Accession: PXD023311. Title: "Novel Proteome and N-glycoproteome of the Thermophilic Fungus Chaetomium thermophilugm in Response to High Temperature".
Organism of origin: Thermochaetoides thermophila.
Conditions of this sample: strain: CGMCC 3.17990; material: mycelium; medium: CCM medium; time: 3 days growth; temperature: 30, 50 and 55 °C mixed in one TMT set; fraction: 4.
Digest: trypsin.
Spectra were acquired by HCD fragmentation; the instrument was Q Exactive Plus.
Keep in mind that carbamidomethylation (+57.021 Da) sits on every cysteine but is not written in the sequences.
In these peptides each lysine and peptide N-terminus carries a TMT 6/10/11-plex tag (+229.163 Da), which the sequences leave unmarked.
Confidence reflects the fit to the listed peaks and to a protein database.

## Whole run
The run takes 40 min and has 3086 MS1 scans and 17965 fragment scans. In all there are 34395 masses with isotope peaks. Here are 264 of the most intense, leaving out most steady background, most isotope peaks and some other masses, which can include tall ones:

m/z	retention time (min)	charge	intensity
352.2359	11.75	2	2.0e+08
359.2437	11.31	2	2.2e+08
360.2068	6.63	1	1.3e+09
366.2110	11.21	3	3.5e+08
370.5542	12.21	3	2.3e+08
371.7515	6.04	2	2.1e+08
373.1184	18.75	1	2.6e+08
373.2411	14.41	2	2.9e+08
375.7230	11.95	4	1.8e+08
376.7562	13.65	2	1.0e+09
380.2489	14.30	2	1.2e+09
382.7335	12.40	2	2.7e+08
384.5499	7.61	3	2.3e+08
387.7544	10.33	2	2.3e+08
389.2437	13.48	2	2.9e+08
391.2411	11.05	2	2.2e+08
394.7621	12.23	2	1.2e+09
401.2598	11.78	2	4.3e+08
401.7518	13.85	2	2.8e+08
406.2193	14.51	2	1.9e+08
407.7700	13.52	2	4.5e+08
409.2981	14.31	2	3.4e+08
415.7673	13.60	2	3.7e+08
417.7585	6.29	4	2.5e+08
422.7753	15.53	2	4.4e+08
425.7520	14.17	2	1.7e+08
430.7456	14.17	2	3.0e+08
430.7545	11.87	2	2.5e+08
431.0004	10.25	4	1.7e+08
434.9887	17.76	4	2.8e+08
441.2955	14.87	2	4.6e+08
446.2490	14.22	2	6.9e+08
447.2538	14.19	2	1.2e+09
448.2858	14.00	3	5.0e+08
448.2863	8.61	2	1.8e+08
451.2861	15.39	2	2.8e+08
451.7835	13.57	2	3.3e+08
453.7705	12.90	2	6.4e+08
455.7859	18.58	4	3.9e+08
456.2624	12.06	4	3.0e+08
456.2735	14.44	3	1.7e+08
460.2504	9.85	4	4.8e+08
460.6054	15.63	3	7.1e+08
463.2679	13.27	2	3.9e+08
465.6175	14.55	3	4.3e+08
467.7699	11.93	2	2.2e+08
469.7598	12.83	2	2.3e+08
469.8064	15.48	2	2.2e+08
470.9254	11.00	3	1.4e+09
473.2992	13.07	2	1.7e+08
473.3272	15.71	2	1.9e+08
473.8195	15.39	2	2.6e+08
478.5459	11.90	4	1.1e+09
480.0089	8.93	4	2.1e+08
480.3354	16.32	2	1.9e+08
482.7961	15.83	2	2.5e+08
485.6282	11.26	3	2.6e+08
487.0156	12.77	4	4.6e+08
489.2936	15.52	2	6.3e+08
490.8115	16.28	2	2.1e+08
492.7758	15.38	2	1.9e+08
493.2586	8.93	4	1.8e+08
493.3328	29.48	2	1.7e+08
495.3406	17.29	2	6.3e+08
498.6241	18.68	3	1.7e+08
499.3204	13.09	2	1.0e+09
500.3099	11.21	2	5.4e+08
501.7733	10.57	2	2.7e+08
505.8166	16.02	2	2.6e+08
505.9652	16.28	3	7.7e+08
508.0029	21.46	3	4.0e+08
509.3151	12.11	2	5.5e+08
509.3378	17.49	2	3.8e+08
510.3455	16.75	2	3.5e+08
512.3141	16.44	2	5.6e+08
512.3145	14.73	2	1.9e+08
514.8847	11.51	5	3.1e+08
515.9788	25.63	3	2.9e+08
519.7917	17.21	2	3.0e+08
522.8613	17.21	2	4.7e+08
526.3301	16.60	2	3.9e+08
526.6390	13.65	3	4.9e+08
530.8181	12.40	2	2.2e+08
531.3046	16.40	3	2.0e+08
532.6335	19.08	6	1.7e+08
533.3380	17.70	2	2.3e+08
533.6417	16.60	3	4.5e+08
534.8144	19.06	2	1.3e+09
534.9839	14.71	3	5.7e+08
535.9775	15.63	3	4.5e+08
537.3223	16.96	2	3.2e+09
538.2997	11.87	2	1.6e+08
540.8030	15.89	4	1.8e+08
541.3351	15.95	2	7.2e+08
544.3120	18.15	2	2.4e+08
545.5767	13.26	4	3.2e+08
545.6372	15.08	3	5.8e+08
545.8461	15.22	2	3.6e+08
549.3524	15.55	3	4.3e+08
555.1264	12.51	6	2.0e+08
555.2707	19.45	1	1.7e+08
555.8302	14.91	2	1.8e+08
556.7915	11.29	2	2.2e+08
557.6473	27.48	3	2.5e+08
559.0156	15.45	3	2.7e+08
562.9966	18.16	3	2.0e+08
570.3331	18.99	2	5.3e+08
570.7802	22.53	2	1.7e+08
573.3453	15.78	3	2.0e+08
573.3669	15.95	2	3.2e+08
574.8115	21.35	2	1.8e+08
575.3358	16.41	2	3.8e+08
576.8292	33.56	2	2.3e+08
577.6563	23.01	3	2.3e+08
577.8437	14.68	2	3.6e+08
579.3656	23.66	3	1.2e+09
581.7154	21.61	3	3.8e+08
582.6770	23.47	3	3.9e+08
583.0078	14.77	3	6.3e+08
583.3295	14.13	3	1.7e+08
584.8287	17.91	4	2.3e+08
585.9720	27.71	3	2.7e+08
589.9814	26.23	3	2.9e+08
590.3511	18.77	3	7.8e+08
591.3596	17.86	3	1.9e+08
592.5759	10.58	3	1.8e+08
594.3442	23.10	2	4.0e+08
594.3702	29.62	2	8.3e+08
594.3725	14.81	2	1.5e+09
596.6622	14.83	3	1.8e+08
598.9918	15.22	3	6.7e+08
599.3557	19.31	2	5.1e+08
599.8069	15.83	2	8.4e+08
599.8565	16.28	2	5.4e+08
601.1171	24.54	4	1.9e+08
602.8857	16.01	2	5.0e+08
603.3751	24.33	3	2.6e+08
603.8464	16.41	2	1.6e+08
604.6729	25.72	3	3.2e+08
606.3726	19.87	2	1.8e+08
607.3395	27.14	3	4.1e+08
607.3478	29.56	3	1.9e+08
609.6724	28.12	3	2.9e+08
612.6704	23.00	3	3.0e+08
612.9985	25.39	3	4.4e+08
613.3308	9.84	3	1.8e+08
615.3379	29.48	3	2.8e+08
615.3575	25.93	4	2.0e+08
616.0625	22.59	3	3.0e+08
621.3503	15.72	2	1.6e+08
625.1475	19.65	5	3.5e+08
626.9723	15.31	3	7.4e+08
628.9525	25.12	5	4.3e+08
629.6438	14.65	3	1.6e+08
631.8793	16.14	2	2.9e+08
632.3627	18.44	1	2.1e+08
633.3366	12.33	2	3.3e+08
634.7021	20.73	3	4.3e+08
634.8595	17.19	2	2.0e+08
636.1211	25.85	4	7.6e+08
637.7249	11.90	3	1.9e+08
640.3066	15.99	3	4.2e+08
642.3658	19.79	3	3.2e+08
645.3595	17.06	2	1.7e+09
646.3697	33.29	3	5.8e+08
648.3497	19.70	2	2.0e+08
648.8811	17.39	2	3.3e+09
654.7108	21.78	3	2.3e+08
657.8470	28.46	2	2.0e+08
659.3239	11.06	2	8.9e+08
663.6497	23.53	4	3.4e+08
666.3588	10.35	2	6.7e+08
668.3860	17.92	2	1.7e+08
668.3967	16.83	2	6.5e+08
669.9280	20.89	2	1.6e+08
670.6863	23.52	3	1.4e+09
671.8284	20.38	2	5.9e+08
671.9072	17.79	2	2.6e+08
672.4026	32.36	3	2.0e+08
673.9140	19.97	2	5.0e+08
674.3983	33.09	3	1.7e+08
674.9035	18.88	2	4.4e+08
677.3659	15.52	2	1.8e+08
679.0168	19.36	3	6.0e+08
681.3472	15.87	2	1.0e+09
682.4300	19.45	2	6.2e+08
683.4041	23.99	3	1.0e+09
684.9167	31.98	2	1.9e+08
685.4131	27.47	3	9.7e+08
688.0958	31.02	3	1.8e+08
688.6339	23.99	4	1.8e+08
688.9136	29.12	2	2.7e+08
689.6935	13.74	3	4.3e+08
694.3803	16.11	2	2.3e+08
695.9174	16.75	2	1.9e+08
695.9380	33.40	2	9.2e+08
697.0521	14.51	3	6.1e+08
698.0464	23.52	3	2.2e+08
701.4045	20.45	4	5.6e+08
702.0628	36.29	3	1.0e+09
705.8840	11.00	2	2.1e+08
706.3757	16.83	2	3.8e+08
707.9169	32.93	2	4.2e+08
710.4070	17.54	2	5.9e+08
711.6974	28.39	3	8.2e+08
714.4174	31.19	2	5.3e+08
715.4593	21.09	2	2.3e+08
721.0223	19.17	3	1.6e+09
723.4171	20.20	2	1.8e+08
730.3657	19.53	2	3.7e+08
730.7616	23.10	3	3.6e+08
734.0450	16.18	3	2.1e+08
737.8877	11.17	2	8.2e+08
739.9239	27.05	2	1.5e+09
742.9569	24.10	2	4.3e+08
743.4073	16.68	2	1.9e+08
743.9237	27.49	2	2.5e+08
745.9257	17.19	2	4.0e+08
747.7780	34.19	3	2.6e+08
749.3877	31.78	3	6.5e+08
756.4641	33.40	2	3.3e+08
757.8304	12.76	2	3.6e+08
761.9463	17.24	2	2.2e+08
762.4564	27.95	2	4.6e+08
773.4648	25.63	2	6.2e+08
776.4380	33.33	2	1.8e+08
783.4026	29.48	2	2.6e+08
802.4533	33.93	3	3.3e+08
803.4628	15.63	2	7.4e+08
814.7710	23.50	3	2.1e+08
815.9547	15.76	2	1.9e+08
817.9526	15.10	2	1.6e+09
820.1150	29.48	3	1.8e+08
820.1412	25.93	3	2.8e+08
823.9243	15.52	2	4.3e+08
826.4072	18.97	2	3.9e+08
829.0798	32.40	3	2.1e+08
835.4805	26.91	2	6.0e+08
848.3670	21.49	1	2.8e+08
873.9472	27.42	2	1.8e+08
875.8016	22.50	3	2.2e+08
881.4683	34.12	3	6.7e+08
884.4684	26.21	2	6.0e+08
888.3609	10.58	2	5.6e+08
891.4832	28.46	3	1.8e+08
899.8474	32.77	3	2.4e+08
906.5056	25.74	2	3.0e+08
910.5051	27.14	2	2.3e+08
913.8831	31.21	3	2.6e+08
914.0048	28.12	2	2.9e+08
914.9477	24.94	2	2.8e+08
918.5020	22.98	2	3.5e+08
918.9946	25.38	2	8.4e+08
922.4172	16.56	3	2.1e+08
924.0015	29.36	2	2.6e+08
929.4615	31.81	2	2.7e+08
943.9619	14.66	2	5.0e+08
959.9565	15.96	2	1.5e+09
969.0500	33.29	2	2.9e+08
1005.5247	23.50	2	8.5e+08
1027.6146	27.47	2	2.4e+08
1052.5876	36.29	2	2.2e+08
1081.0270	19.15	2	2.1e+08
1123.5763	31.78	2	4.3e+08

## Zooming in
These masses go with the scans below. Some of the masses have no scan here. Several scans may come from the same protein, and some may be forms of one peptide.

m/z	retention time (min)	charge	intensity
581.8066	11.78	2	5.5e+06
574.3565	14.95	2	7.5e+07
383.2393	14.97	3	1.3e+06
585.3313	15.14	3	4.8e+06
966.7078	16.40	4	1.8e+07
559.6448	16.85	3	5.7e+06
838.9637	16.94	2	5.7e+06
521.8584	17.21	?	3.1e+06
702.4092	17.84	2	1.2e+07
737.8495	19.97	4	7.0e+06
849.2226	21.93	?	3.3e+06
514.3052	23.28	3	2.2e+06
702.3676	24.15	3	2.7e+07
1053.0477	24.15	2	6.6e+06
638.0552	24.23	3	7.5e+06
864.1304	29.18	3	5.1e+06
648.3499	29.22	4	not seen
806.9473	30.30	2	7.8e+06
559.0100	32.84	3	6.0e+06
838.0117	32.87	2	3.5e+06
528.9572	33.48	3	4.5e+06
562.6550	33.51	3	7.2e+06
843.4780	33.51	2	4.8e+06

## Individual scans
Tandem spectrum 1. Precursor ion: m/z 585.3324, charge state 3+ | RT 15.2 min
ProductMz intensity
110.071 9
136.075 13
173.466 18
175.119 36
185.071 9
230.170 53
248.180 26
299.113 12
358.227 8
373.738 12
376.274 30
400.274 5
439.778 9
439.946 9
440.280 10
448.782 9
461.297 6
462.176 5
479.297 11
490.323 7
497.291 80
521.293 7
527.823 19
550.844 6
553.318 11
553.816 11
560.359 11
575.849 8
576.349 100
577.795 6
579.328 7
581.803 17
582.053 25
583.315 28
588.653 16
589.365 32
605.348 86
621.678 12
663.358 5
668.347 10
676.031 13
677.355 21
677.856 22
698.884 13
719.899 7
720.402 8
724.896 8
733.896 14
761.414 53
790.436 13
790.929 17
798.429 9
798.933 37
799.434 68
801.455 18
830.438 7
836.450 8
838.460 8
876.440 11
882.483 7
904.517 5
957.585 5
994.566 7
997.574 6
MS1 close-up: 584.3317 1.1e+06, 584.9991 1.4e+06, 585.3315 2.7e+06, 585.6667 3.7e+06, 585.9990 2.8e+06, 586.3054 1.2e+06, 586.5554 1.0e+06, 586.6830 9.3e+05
Best match: QYKN(deam)GDTSILR
Probability correct: 99%
Assignments:
ion	m/z
immonium Y	136.075
y1	175.119
tag ion	230.170
b1	358.227
b3^2+	439.778
b3^2+ 13C	440.280
b4^2+	497.291
b2	521.293
p-H2O^3+	579.328
b6^2+	583.315
y5	589.365
b8-H2O^2+	668.347
b8^2+	677.355
b8^2+ 13C	677.856
y10^2+	698.884
b9-H2O^2+	724.896
b9^2+	733.896
y7	761.414
b10^2+	790.436
y8	876.440

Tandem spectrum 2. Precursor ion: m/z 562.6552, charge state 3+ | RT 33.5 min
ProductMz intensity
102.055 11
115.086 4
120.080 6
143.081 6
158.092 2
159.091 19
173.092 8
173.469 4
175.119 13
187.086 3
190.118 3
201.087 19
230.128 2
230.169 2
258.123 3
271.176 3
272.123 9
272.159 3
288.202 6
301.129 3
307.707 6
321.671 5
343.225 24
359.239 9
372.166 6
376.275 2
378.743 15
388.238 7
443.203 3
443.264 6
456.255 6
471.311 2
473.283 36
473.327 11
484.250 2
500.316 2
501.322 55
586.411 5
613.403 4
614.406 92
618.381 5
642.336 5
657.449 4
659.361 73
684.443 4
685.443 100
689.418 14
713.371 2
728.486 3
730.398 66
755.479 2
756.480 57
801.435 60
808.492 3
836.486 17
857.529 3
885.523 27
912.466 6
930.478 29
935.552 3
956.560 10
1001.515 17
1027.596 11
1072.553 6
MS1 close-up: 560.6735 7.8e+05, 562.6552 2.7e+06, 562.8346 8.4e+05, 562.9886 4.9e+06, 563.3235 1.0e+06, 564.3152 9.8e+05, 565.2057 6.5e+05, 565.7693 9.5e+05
Best match: TGILAAEAAWNALR
Probability correct: 99%
Assignments:
ion	m/z
immonium E	102.055
int AA-CO	115.086
int AA	143.081
y1-NH3	158.092
immonium W	159.091
int AE-CO	173.092
y1	175.119
int AE	201.087
int AW-CO	230.128
tag ion	230.169
int AW	258.123
y2-NH3	271.176
int AAE	272.123
y2	288.202
int WN	301.129
y5-NH3^2+	321.671
y3	359.239
int AWN	372.166
b2	388.238
int AAWN	443.203
y4-NH3	456.255
y4	473.283
a3	473.327
b3	501.322
a4	586.411
b4	614.406
y5-NH3	642.336
a5	657.449
y5	659.361
b5	685.443
y6-NH3	713.371
a6	728.486
y6	730.398
b6	756.480
y7	801.435
a7	857.529
b7	885.523
y8-H2O	912.466
y8	930.478
b8	956.560
y9	1001.515
b9	1027.596
y10	1072.553

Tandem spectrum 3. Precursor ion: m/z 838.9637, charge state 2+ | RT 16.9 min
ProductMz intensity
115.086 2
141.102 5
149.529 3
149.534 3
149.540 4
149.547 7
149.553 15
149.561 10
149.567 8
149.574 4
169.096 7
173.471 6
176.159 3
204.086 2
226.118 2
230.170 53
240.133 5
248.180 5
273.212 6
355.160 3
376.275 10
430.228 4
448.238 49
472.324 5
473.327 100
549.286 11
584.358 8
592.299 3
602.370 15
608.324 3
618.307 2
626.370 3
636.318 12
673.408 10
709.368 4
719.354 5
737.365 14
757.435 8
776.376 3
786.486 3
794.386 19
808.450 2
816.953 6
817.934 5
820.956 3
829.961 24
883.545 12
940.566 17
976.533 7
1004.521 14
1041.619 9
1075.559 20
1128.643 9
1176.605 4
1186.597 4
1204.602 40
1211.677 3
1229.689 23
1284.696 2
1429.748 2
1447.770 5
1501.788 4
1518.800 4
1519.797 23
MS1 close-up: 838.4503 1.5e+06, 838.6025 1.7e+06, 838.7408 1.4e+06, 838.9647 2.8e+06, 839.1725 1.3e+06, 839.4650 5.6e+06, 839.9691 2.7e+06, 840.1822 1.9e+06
Best match: W(diox)TSTGPLAEPK
Probability correct: 90%
Assignments:
ion	m/z
tag ion	230.170
y1	376.275
b1	448.238
y2	473.327
b2	549.286
y3-H2O	584.358
y3	602.370
a3	608.324
b3-H2O	618.307
b3	636.318
y4	673.408
a4	709.368
b4-H2O	719.354
b4	737.365
b5-H2O	776.376
y5	786.486
b5	794.386
p-H2O^2+	829.961
y6	883.545
y7	940.566
a7	976.533
b7	1004.521
y8	1041.619
b8	1075.559
y9	1128.643
a9	1176.605
b9-H2O	1186.597
b9	1204.602
y10-H2O	1211.677
y10	1229.689

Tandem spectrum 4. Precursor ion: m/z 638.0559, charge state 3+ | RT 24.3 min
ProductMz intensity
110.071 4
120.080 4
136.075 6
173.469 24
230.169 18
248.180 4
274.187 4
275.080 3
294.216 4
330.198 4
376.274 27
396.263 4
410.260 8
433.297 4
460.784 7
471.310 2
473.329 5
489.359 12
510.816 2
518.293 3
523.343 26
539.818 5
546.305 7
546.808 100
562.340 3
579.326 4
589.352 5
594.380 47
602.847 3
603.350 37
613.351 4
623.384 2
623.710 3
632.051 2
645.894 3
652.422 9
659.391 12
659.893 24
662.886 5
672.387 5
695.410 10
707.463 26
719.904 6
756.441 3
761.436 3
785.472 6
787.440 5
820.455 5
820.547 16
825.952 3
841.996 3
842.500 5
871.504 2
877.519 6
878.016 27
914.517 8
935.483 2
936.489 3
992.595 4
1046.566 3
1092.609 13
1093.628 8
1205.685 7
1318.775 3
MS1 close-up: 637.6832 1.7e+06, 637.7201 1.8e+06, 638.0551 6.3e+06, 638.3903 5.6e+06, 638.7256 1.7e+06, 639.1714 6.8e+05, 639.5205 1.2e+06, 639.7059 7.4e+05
Best match: KMTTGDIIAFK
Probability correct: 99%
Assignments:
ion	m/z
immonium F	120.080
tag ion	230.169
b1^2+	294.216
y1	376.274
b3^2+	410.260
b4^2+	460.784
y2	523.343
b6^2+	546.808
y3	594.380
b7^2+	603.350
p-H2O^3+	632.051
b8^2+	659.893
b9^2+	695.410
y4	707.463
y5	820.547
y7	992.595
b6	1092.609
b7	1205.685
b8	1318.775

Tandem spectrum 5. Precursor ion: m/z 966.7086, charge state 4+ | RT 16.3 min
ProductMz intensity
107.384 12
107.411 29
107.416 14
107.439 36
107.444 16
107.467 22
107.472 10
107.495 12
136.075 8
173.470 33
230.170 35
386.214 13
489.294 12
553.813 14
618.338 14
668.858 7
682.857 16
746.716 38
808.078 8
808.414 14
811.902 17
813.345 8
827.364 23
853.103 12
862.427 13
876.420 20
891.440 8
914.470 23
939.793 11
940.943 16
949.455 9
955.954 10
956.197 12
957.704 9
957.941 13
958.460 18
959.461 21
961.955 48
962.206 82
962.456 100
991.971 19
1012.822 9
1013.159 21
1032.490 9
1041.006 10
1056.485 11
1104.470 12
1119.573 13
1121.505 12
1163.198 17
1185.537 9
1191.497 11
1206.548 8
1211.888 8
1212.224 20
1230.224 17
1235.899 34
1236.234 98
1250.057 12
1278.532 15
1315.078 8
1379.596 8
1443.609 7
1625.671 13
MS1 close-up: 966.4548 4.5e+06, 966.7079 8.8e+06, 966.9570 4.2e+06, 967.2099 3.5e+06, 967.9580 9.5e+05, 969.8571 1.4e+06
Best match: FGKGEEEEEEEEKPSYSSGGYGGSSSGYGR isolated at M+1
Probability correct: 99%
Assignments:
ion	m/z
immonium Y	136.075
tag ion	230.170
b5^2+	489.294
b6^2+	553.813
b7^2+	618.338
b8^2+	682.857
b13^3+	746.716
b15^3+	808.078
b15^3+ 13C	808.414
b10^2+	811.902
y17^2+	813.345
y9	827.364
b16^3+	862.427
b11^2+	876.420
b17^3+	891.440
b12^2+	940.943
b20^3+	958.460
p-H2O^4+	961.955
p-NH3^4+	962.206
p-NH3^4+ 13C	962.456
y18^2+	991.971
b21^3+	1012.822
b21^3+ 13C	1013.159
y19^2+	1056.485
y12	1104.470
b13^2+	1119.573
y21^2+	1185.537
y13	1191.497
b29^3+	1230.224
y22^2+	1250.057
y14	1278.532
y25^2+	1443.609
y17	1625.671

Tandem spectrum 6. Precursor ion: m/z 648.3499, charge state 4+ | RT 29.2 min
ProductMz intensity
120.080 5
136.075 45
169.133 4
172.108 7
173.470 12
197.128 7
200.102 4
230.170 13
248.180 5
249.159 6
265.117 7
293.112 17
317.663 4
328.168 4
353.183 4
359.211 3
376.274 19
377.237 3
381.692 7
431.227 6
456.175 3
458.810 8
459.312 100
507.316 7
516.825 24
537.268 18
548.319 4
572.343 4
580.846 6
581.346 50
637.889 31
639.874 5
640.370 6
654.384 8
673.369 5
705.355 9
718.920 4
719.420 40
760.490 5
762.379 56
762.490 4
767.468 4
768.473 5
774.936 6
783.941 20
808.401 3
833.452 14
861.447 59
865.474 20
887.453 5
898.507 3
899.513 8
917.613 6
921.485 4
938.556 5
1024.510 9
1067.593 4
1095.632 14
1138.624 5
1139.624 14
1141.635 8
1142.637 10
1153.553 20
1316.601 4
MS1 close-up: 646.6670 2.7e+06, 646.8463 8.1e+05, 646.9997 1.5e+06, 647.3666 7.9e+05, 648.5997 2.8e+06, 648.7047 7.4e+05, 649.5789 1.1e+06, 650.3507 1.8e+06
Best match: FCPAGVYEYIEDPSKK
Probability correct: 99%
Assignments:
ion	m/z
immonium F	120.080
immonium Y	136.075
tag ion	230.170
int YE-CO	265.117
int YE	293.112
y1	376.274
b1	377.237
int YEY	456.175
y4^2+	459.312
y5^2+	516.825
b2	537.268
y6-H2O^2+	572.343
y6^2+	581.346
y7^2+	637.889
b4	705.355
y8^2+	719.420
b5	762.379
y9-H2O^2+	774.936
y9^2+	783.941
a6	833.452
b6	861.447
y10^2+	865.474
y4	917.613
b7	1024.510
b8	1153.553

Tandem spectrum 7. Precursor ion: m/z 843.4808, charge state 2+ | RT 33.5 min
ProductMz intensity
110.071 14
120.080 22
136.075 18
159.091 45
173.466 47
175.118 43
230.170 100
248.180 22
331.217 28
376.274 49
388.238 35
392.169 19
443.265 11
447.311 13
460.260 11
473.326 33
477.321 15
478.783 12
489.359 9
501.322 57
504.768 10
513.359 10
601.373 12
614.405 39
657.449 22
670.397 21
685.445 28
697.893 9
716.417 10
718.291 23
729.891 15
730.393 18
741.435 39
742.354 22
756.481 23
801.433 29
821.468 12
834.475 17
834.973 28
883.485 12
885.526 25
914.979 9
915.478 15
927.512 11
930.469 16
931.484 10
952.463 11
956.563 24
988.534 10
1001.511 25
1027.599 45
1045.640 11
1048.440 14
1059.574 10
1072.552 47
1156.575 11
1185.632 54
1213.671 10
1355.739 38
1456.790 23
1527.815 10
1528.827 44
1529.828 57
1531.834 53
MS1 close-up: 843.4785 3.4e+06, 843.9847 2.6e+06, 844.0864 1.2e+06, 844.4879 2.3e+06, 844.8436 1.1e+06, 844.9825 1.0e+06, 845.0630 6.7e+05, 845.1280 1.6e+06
Same neutral mass as scan 2, in a different charge state and at about the same time. Recurring here: that scan's b8, b9, y1, y6, y7, y8, y9 and y10.
Best match: TGILAAEAAWNALR
Probability correct: 99%
Assignments:
ion	m/z
immonium W	159.091
y1	175.118
tag ion	230.170
b1	331.217
b2	388.238
a3	473.326
b3	501.322
b4	614.405
a5	657.449
b5	685.445
y6	730.393
b6	756.481
y7	801.433
p-H2O^2+	834.475
p-NH3^2+	834.973
b7	885.526
y8	930.469
b8	956.563
y9	1001.511
b9	1027.599
y10	1072.552
y11	1185.632
b10	1213.671
y13	1355.739

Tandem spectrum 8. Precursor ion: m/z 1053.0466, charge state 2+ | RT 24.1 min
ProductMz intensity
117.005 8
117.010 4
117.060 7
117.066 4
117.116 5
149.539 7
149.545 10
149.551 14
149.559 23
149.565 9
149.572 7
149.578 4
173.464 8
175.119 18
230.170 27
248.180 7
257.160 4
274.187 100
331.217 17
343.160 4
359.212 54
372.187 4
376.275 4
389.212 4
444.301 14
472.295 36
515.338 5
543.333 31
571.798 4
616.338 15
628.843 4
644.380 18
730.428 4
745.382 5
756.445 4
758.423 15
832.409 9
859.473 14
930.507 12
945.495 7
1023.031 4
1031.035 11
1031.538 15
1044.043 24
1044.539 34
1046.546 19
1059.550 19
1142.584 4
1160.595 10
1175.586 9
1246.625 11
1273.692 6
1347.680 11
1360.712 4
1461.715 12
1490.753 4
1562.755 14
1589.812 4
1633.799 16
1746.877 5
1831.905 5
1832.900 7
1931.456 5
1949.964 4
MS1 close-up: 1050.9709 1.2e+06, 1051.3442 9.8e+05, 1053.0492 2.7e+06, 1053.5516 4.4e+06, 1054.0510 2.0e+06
Best match: EIATNTAETLSEVQDVR
Probability correct: 99%
Assignments:
ion	m/z
y1	175.119
tag ion	230.170
y2-NH3	257.160
y2	274.187
a1	331.217
int VQD	343.160
b1	359.212
y3-NH3	372.187
y3	389.212
a2	444.301
b2	472.295
a3	515.338
b3	543.333
y5	616.338
b4	644.380
a5	730.428
y6	745.382
b5	758.423
y7	832.409
b6	859.473
b7	930.507
y8	945.495
p-H2O^2+	1044.043
p-NH3^2+	1044.539
y9	1046.546
b8	1059.550
b9-H2O	1142.584
b9	1160.595
y10	1175.586
y11	1246.625
b10	1273.692
y12	1347.680
b11	1360.712
y13	1461.715
y14	1562.755
y15	1633.799
y16	1746.877
b15	1831.905
b15 13C	1832.900

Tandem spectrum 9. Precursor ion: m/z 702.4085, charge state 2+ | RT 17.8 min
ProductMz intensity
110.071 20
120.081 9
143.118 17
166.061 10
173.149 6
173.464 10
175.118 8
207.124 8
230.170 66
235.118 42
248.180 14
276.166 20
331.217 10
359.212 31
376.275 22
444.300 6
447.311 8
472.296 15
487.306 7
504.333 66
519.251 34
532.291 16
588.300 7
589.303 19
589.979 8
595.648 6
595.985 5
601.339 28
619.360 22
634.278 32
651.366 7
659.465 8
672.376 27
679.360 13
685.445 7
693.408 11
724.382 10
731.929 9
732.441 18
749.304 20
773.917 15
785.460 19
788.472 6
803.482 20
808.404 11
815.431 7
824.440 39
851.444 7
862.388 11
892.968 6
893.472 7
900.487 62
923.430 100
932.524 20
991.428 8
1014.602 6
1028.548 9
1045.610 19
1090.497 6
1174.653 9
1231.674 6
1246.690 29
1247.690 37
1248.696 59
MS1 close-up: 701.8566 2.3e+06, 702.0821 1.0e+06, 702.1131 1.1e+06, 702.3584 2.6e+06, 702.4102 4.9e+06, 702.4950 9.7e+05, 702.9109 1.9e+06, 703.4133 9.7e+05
Best match: EIEAIDQK
Probability correct: 99%
Assignments:
ion	m/z
tag ion	230.170
a1	331.217
b1	359.212
y1	376.275
a2	444.300
b2	472.296
y2-NH3	487.306
y2	504.333
b3	601.339
y3	619.360
b4	672.376
p-H2O^2+	693.408
y4	732.441
b5	785.460
y5	803.482
b6	900.487
y6	932.524
b7	1028.548
y7	1045.610

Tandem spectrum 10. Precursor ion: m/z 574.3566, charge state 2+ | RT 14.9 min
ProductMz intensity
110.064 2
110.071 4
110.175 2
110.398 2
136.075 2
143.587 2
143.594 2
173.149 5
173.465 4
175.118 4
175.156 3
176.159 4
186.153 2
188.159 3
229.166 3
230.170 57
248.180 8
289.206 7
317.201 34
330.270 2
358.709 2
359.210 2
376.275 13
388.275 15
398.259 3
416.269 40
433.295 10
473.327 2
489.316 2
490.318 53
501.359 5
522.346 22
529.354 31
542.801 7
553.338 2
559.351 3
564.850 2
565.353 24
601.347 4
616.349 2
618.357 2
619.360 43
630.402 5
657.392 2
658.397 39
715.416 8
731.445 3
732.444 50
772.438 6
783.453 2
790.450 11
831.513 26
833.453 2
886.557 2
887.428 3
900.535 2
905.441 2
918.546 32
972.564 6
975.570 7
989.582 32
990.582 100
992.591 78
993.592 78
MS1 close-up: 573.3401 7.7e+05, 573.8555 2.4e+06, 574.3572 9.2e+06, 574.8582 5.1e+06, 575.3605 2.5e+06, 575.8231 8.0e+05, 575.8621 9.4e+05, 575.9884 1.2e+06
Best match: SVLEGGK
Probability correct: 99%
Assignments:
ion	m/z
tag ion	230.170
a1	289.206
b1	317.201
y1	376.275
a2	388.275
b2-H2O	398.259
b2	416.269
y2	433.295
y3	490.318
a3	501.359
b3	529.354
p-H2O^2+	565.353
y4-H2O	601.347
y4	619.360
a4	630.402
b4	658.397
b5	715.416
y5	732.444
b6	772.438
y6	831.513

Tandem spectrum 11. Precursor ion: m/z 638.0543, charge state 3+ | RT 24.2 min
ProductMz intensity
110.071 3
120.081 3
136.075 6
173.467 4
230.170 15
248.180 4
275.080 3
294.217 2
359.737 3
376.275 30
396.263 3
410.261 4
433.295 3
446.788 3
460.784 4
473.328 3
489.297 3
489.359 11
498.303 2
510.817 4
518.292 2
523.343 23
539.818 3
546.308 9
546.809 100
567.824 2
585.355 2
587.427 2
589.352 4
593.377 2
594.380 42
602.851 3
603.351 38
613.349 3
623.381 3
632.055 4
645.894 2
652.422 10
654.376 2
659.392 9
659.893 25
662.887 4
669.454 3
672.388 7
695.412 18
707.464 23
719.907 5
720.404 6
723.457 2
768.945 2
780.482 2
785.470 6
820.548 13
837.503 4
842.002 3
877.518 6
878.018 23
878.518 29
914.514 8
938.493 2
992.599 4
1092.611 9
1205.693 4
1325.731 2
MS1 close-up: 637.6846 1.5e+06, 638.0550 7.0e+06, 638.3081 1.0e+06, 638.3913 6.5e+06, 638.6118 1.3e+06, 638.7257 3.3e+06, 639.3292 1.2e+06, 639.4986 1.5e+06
Same precursor as scan 4 and at about the same time. Recurring here: that scan's b8^2+, b9^2+, y1, y2, y3, y4, y5 and y7.
Best match: KMTTGDIIAFK
Probability correct: 99%
Assignments:
ion	m/z
immonium F	120.081
tag ion	230.170
b1^2+	294.217
b2^2+	359.737
y1	376.275
b3^2+	410.261
b4^2+	460.784
b5^2+	489.297
y2	523.343
b6^2+	546.809
b1	587.427
y3	594.380
b7^2+	603.351
p-H2O^3+	632.055
b8^2+	659.893
b9^2+	695.412
y4	707.464
b10^2+	768.945
y5	820.548
y7	992.599
b6	1092.611
b7	1205.693
y10	1325.731

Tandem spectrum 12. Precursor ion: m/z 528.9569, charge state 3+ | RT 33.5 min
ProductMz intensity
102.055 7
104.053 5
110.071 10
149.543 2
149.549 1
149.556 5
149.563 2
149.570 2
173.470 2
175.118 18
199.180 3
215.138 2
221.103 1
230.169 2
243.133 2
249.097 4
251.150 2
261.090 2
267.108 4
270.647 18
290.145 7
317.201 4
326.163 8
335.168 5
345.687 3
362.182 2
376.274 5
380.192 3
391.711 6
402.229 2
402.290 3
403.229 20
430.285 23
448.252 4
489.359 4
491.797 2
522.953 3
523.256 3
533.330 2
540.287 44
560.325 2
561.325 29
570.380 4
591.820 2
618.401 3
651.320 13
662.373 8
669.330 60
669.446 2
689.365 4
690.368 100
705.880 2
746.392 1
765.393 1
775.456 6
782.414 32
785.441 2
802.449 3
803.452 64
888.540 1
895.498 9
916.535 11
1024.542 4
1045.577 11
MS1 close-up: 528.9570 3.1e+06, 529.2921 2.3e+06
Best match: SIMELIEHLDR
Probability correct: 99%
Assignments:
ion	m/z
immonium E	102.055
immonium M	104.053
immonium H	110.071
y1	175.118
int EL-CO	215.138
tag ion	230.169
int EL	243.133
int EH-H2O	249.097
int HL	251.150
int ME	261.090
int EH	267.108
y4^2+	270.647
y2	290.145
b1	317.201
y5-H2O^2+	326.163
y5^2+	335.168
int IEH-H2O	362.182
int IEH	380.192
y6^2+	391.711
a2	402.290
y3	403.229
b2	430.285
y7^2+	448.252
p-H2O^3+	522.953
y4-NH3	523.256
a3	533.330
y4	540.287
b3	561.325
b8^2+	591.820
y5-H2O	651.320
a4	662.373
y5	669.330
b4	690.368
b10^2+	705.880
y6-NH3	765.393
a5	775.456
y6	782.414
b5-H2O	785.441
b5	803.452
a6	888.540
y7	895.498
b6	916.535
y8	1024.542
b7	1045.577

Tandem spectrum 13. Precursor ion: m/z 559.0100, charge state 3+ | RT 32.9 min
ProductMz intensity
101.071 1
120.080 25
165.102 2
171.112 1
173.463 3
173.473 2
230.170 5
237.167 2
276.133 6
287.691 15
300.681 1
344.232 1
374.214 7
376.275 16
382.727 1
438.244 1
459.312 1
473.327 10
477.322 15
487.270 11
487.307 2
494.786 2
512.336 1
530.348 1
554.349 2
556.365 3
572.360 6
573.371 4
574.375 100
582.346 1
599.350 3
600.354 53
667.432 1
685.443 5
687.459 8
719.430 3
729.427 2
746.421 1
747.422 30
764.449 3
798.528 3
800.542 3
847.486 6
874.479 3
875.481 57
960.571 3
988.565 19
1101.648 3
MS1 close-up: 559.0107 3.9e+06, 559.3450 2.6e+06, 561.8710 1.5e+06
Best match: AGELFQLLPTK
Probability correct: 99%
Assignments:
ion	m/z
immonium Q	101.071
immonium F	120.080
tag ion	230.170
int FQ	276.133
y3^2+	287.691
y4^2+	344.232
y1	376.275
y2-H2O	459.312
y2	477.322
b3	487.270
y3-H2O	556.365
a4	572.360
y3	574.375
b4-H2O	582.346
b4	600.354
y4	687.459
a5	719.430
b5	747.422
y5	800.542
a6	847.486
b6	875.481
a7	960.571
b7	988.565
b8	1101.648

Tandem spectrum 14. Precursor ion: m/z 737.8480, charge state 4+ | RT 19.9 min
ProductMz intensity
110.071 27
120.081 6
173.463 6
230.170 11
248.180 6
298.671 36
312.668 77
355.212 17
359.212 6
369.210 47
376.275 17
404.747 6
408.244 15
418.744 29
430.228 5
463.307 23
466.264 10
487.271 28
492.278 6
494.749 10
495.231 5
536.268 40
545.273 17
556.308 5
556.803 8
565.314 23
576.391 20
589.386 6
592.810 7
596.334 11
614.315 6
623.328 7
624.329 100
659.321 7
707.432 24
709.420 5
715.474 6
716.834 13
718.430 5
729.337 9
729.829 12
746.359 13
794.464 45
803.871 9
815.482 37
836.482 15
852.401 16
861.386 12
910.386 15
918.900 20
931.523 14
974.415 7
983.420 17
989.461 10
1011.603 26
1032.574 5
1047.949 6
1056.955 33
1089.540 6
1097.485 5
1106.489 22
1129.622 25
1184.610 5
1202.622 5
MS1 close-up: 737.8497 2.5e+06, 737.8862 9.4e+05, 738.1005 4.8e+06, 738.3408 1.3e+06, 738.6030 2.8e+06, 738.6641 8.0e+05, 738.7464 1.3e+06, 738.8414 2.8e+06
Best match: EQHIVFEDDDCSDPTHSMLSK
Probability correct: 99%
Assignments:
ion	m/z
immonium H	110.071
immonium F	120.081
tag ion	230.170
b3^2+	312.668
b1	359.212
b4^2+	369.210
y1	376.275
b5^2+	418.744
y2	463.307
y6^2+	466.264
b2	487.271
b6^2+	492.278
y8-H2O^2+	556.308
b7^2+	556.803
y8^2+	565.314
y3	576.391
a3	596.334
b8^2+	614.315
b3	624.329
y4	707.432
b10^2+	729.337
y11^2+	746.359
y5	794.464
y12^2+	803.871
b5	836.482
y13^2+	861.386
b13^2+	910.386
y14^2+	918.900
y6	931.523
y15-H2O^2+	974.415
y15^2+	983.420
y7	1032.574
y16-H2O^2+	1047.949
y16^2+	1056.955
y17-H2O^2+	1097.485
y17^2+	1106.489
y8	1129.622

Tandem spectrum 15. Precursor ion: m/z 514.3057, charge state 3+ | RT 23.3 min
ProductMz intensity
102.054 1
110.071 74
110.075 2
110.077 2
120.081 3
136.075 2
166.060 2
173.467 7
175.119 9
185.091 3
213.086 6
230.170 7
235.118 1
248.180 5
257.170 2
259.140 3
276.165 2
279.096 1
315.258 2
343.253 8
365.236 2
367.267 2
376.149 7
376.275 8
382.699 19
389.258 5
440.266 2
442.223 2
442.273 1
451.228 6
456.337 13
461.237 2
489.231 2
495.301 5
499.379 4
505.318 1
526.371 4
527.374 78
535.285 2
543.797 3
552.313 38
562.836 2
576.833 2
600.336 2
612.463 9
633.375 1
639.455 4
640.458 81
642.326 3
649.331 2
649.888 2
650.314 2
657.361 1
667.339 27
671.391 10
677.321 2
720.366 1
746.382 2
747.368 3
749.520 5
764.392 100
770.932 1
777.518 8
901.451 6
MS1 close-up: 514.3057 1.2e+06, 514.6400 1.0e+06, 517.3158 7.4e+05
Best match: LLAIHPDYITR
Probability correct: 99%
Assignments:
ion	m/z
immonium H	110.071
immonium Y	136.075
y1	175.119
int PD-CO	185.091
int PD	213.086
tag ion	230.170
int HP	235.118
y2-NH3	259.140
y2	276.165
int DY	279.096
a1	315.258
b1	343.253
int PDY	376.149
y6^2+	382.699
y7-H2O^2+	442.223
y7^2+	451.228
b2	456.337
int PDYI	489.231
b7^2+	495.301
a3	499.379
b3	527.374
y4-NH3	535.285
y4	552.313
b8^2+	576.833
a4	612.463
b9^2+	633.375
b4	640.458
y5-H2O	649.331
y5-NH3	650.314
y5	667.339
y6-H2O	746.382
y6-NH3	747.368
a5	749.520
y6	764.392
b5	777.518
y7	901.451

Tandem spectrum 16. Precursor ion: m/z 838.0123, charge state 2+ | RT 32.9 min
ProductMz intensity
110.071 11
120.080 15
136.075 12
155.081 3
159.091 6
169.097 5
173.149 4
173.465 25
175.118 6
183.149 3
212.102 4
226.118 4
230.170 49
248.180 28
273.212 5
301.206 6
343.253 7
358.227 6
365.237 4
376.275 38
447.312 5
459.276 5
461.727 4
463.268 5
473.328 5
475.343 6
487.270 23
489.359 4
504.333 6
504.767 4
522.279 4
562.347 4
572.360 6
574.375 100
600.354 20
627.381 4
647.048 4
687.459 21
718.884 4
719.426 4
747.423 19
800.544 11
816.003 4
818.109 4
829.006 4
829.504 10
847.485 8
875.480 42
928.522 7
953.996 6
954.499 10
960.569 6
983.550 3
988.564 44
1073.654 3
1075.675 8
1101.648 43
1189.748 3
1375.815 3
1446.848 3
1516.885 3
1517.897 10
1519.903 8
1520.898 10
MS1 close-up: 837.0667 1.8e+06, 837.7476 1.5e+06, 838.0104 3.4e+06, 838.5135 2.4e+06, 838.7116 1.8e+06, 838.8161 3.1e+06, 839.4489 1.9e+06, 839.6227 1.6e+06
Same neutral mass as scan 13, at another charge and at about the same time. The peaks in common include that scan's b5, b6, b7, b8, y1, y3, y4 and y5.
Best match: AGELFQLLPTK
Probability correct: 99%
Assignments:
ion	m/z
immonium F	120.080
tag ion	230.170
a1	273.212
b1	301.206
b2	358.227
y1	376.275
a3	459.276
b3	487.270
a4	572.360
y3	574.375
b4	600.354
y4	687.459
a5	719.426
b5	747.423
y5	800.544
p-H2O^2+	829.006
p-NH3^2+	829.504
a6	847.485
b6	875.480
a7	960.569
b7	988.564
a8	1073.654
y7	1075.675
b8	1101.648

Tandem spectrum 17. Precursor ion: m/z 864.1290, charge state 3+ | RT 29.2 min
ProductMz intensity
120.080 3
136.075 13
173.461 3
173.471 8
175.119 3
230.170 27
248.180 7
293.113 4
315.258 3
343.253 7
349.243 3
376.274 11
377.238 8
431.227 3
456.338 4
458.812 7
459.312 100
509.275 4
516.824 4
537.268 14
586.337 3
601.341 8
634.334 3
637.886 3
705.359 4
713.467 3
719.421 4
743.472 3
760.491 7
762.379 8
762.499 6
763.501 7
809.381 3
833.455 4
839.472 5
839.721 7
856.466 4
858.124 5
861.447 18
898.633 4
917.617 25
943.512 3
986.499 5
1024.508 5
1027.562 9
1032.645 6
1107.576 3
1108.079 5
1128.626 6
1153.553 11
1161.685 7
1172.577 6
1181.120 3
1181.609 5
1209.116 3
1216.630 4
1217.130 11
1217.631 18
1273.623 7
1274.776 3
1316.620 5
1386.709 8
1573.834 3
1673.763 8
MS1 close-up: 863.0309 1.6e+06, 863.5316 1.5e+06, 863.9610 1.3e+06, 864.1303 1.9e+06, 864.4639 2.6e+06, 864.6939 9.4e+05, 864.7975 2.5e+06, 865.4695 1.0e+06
Same neutral mass as scan 6, in a different charge state and at about the same time. Recurring here: scan 6's b7, b8, y1, y4, y4^2+, y5^2+, y7^2+ and y8^2+.
Best match: FCPAGVYEYIEDPSKK
Probability correct: 99%
Assignments:
ion	m/z
immonium F	120.080
immonium Y	136.075
tag ion	230.170
int YE	293.113
a1	349.243
y1	376.274
b1	377.238
y4^2+	459.312
a2	509.275
y5^2+	516.824
b2	537.268
y7^2+	637.886
b4	705.359
y8^2+	719.421
b5	762.379
a6	833.455
y10-H2O^2+	856.466
p-H2O^3+	858.124
b6	861.447
y4	917.617
y12^2+	943.512
b7	1024.508
y14^2+	1027.562
y5	1032.645
y15^2+	1107.576
y15^2+ 13C	1108.079
b8	1153.553
y6	1161.685
y7	1274.776
b9	1316.620
b12	1673.763
Looks chimeric with: ILTWGVNDQGALGR (2+), giving y1 175.119, b2 456.338, y6 601.341, y10 986.499, b8 1128.626, y11 1172.577, y12 1273.623, y13 1386.709

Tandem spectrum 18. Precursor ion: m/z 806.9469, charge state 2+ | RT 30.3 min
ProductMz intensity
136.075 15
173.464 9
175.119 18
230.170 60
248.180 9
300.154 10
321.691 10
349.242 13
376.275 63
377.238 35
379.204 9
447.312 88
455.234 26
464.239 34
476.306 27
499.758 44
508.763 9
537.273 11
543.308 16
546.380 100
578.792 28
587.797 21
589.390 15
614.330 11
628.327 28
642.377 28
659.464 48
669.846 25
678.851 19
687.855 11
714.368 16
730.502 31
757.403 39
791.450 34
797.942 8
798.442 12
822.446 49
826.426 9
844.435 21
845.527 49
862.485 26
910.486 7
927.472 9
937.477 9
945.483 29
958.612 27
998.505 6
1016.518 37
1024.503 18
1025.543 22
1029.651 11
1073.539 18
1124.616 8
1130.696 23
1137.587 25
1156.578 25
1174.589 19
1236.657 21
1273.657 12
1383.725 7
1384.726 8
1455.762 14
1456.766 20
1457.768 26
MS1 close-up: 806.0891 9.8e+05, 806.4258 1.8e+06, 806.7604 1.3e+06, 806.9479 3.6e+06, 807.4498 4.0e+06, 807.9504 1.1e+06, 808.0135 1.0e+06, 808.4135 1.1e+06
Best match: FVLSDAYVNLSR
Probability correct: 99%
Assignments:
ion	m/z
immonium Y	136.075
y1	175.119
tag ion	230.170
a1	349.242
b1	377.238
b2	476.306
b3	589.390
b5	791.450
p-H2O^2+	797.942
p-H2O^2+ 13C	798.442
y7	822.446
b6	862.485
y8	937.477
y9	1024.503
b7	1025.543
b8	1124.616
y10	1137.587
y11	1236.657

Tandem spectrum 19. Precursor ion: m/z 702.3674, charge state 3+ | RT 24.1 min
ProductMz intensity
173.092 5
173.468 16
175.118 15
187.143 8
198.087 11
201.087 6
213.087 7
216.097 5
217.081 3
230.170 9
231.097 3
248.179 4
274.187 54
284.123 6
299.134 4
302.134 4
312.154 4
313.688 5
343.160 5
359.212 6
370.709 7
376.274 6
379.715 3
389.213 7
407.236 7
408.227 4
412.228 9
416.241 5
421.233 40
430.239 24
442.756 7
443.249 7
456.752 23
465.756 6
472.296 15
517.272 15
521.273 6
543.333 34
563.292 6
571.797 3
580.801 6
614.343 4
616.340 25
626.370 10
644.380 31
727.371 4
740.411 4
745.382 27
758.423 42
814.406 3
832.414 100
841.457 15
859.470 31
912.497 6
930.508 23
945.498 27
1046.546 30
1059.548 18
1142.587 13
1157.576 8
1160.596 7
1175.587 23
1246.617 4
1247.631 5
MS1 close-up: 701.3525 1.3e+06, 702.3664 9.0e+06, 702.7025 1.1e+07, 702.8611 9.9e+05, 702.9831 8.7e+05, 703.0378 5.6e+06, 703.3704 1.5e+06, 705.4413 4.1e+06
The same neutral mass as scan 8, in a different charge state and at about the same time. The peaks in common include scan 8's y3, y5, y6, y7, y8, y9, y10 and y11.
Best match: EIATNTAETLSEVQDVR
Probability correct: 99%
Assignments:
ion	m/z
int AT	173.092
y1	175.118
int TN-H2O	198.087
int AE	201.087
int ET-H2O	213.087
int TN	216.097
int SE	217.081
tag ion	230.170
int ET	231.097
y2	274.187
int TAE-H2O	284.123
int TAE	302.134
int VQD	343.160
b1	359.212
y3	389.213
b2	472.296
y4	517.272
b3	543.333
y5	616.340
b4-H2O	626.370
b4	644.380
y6-H2O	727.371
b5-H2O	740.411
y6	745.382
b5	758.423
y7-H2O	814.406
y7	832.414
b6-H2O	841.457
b6	859.470
b7-H2O	912.497
b7	930.508
y8	945.498
y9	1046.546
b8	1059.548
b9-H2O	1142.587
y10-H2O	1157.576
b9	1160.596
y10	1175.587
y11	1246.617
y11 13C	1247.631

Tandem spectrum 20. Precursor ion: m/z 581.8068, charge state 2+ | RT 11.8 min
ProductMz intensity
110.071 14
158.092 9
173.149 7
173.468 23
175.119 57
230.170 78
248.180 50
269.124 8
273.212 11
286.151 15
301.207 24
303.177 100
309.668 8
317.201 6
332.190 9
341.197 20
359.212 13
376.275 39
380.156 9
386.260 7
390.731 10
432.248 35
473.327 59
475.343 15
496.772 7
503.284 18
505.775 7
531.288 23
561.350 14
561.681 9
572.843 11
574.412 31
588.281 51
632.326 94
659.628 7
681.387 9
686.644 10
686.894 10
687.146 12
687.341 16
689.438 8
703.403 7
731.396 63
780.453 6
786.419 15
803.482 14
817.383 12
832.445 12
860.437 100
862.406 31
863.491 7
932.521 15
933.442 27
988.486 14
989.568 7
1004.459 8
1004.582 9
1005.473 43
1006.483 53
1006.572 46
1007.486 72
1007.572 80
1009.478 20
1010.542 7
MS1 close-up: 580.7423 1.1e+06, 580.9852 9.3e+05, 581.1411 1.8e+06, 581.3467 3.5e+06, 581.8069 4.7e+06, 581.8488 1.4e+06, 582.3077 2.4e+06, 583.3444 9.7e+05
Best match: AMAEVEQR
Probability correct: 99%
Assignments:
ion	m/z
y1-NH3	158.092
y1	175.119
tag ion	230.170
a1	273.212
y2-NH3	286.151
b1	301.207
y2	303.177
b2	432.248
b3	503.284
y4	531.288
b4	632.326
a5	703.403
b5	731.396
a6	832.445
b6	860.437
y7	862.406
b7	988.486

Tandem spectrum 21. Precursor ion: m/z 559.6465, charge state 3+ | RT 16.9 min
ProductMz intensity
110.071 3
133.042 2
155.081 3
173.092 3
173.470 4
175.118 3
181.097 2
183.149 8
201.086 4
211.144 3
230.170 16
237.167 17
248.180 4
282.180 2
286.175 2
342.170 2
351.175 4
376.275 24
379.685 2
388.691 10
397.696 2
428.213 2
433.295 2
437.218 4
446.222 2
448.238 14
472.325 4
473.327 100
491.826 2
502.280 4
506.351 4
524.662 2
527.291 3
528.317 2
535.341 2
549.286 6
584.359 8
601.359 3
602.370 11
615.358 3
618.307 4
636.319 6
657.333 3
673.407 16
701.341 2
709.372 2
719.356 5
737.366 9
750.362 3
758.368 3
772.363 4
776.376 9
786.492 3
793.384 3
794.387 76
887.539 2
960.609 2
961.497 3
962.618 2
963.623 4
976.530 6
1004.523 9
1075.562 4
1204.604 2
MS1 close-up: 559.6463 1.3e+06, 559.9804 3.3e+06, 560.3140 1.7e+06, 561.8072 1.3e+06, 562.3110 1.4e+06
The same neutral mass as scan 3, in a different charge state and at about the same time. The peaks in common include that scan's b7, b8, b9, y1, y2, y3, y4 and y5.
Best match: W(diox)TSTGPLAEPK
Probability correct: 90%
Assignments:
ion	m/z
int GP	155.081
int AE-CO	173.092
int PL-CO	183.149
int AE	201.086
int PL	211.144
tag ion	230.170
y2^2+	237.167
int PLA	282.180
y1	376.275
b1	448.238
y2	473.327
b2	549.286
y3-H2O	584.359
y3	602.370
b3-H2O	618.307
b3	636.319
y4	673.407
a4	709.372
b4-H2O	719.356
b4	737.366
b5-H2O	776.376
y5	786.492
b5	794.387
a7	976.530
b7	1004.523
b8	1075.562
b9	1204.604

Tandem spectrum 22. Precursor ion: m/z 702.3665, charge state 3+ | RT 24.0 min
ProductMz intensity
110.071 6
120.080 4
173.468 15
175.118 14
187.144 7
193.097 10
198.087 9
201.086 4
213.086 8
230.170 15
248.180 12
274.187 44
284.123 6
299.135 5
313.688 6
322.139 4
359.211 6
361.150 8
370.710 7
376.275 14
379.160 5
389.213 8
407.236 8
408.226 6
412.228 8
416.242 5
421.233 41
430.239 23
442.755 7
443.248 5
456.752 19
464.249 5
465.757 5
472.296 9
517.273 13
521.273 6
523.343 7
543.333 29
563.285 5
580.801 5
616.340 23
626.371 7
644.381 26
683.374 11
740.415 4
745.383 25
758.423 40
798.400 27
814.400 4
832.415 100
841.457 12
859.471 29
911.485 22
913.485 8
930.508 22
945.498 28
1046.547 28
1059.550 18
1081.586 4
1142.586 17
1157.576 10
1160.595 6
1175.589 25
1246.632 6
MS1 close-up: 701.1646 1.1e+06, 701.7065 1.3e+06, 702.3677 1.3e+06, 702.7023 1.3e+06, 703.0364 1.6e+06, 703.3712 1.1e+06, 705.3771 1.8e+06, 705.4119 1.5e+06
The same neutral mass as scan 8, in a different charge state and at about the same time. Recurring here: scan 8's y3, y5, y6, y7, y8, y9, y10 and y11.
Best match: EIATNTAETLSEVQDVR
Probability correct: 99%
Assignments:
ion	m/z
y1	175.118
int AE	201.086
tag ion	230.170
y2	274.187
b1	359.211
y3	389.213
y8-H2O^2+	464.249
b2	472.296
y4	517.273
b3	543.333
y5	616.340
b4-H2O	626.371
b4	644.381
b5-H2O	740.415
y6	745.383
b5	758.423
y7-H2O	814.400
y7	832.415
b6-H2O	841.457
b6	859.471
b7-NH3	913.485
b7	930.508
y8	945.498
y9	1046.547
b8	1059.550
b9-H2O	1142.586
y10-H2O	1157.576
b9	1160.595
y10	1175.589
y11	1246.632

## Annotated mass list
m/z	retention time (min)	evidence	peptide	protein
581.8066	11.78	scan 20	AMAEVEQR	Structural maintenance of chromosomes protein (G0S6B9)
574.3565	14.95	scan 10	SVLEGGK	Electron transfer flavoprotein-ubiquinone oxidoreductase (G0SAL7)
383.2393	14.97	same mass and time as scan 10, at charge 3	SVLEGGK	Electron transfer flavoprotein-ubiquinone oxidoreductase (G0SAL7)
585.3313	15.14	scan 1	QYKN(deam)GDTSILR	Uncharacterized protein (G0SF23)
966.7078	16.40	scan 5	FGKGEEEEEEEEKPSYSSGGYGGSSSGYGR isolated at M+1	Uncharacterized protein (G0SF23)
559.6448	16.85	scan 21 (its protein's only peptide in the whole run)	W(diox)TSTGPLAEPK	Alpha-L-arabinofuranosidase (G0S6F6) (rests on one peptide)
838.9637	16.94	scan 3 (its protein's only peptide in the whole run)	W(diox)TSTGPLAEPK	Alpha-L-arabinofuranosidase (G0S6F6) (rests on one peptide)
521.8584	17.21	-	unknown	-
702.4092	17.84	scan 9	EIEAIDQK	Structural maintenance of chromosomes protein (G0S6B9)
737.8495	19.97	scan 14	EQHIVFEDDDCSDPTHSMLSK	Uncharacterized protein (G0SF23)
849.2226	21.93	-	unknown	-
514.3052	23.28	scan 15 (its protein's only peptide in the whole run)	LLAIHPDYITR	Sm domain-containing protein (G0S5H2) (rests on one peptide)
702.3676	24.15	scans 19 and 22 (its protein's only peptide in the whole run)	EIATNTAETLSEVQDVR	t-SNARE coiled-coil homology domain-containing protein (G0SF67) (rests on one peptide)
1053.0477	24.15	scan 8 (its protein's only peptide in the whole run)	EIATNTAETLSEVQDVR	t-SNARE coiled-coil homology domain-containing protein (G0SF67) (rests on one peptide)
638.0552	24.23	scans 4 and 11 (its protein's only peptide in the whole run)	KMTTGDIIAFK	N(6)-L-threonylcarbamoyladenine synthase (G0SEV0) (rests on one peptide)
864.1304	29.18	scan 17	FCPAGVYEYIEDPSKK	Electron transfer flavoprotein-ubiquinone oxidoreductase (G0SAL7)
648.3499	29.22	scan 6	FCPAGVYEYIEDPSKK	Electron transfer flavoprotein-ubiquinone oxidoreductase (G0SAL7)
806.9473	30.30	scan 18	FVLSDAYVNLSR	Structural maintenance of chromosomes protein (G0S6B9)
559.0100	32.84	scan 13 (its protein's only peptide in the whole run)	AGELFQLLPTK	WD40 repeat-containing protein (G0S0H2) (rests on one peptide)
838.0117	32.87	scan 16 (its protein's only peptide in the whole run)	AGELFQLLPTK	WD40 repeat-containing protein (G0S0H2) (rests on one peptide)
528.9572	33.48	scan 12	SIMELIEHLDR	Structural maintenance of chromosomes protein (G0S6B9)
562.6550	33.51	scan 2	TGILAAEAAWNALR	Electron transfer flavoprotein-ubiquinone oxidoreductase (G0SAL7)
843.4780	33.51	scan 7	TGILAAEAAWNALR	Electron transfer flavoprotein-ubiquinone oxidoreductase (G0SAL7)

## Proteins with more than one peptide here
- Scans 1, 5 and 14: 3 peptides of Uncharacterized protein (CTHT_0060540, G0SF23, Chaetomium thermophilum). These scans cover residues 308-318, 444-464 and 660-689 of its 799 residues.
- Scans 2, 6, 7, 10 and 17: 3 peptides of Electron transfer flavoprotein-ubiquinone oxidoreductase (CTHT_0042730, G0SAL7, Chaetomium thermophilum). These scans cover residues 379-385, 434-447 and 585-600 of its 643 residues.
- Scans 9, 12, 18 and 20: 4 peptides of Structural maintenance of chromosomes protein (CTHT_0026200, G0S6B9, Chaetomium thermophilum). These scans cover residues 47-58, 694-701, 863-870 and 1004-1014 of its 1207 residues.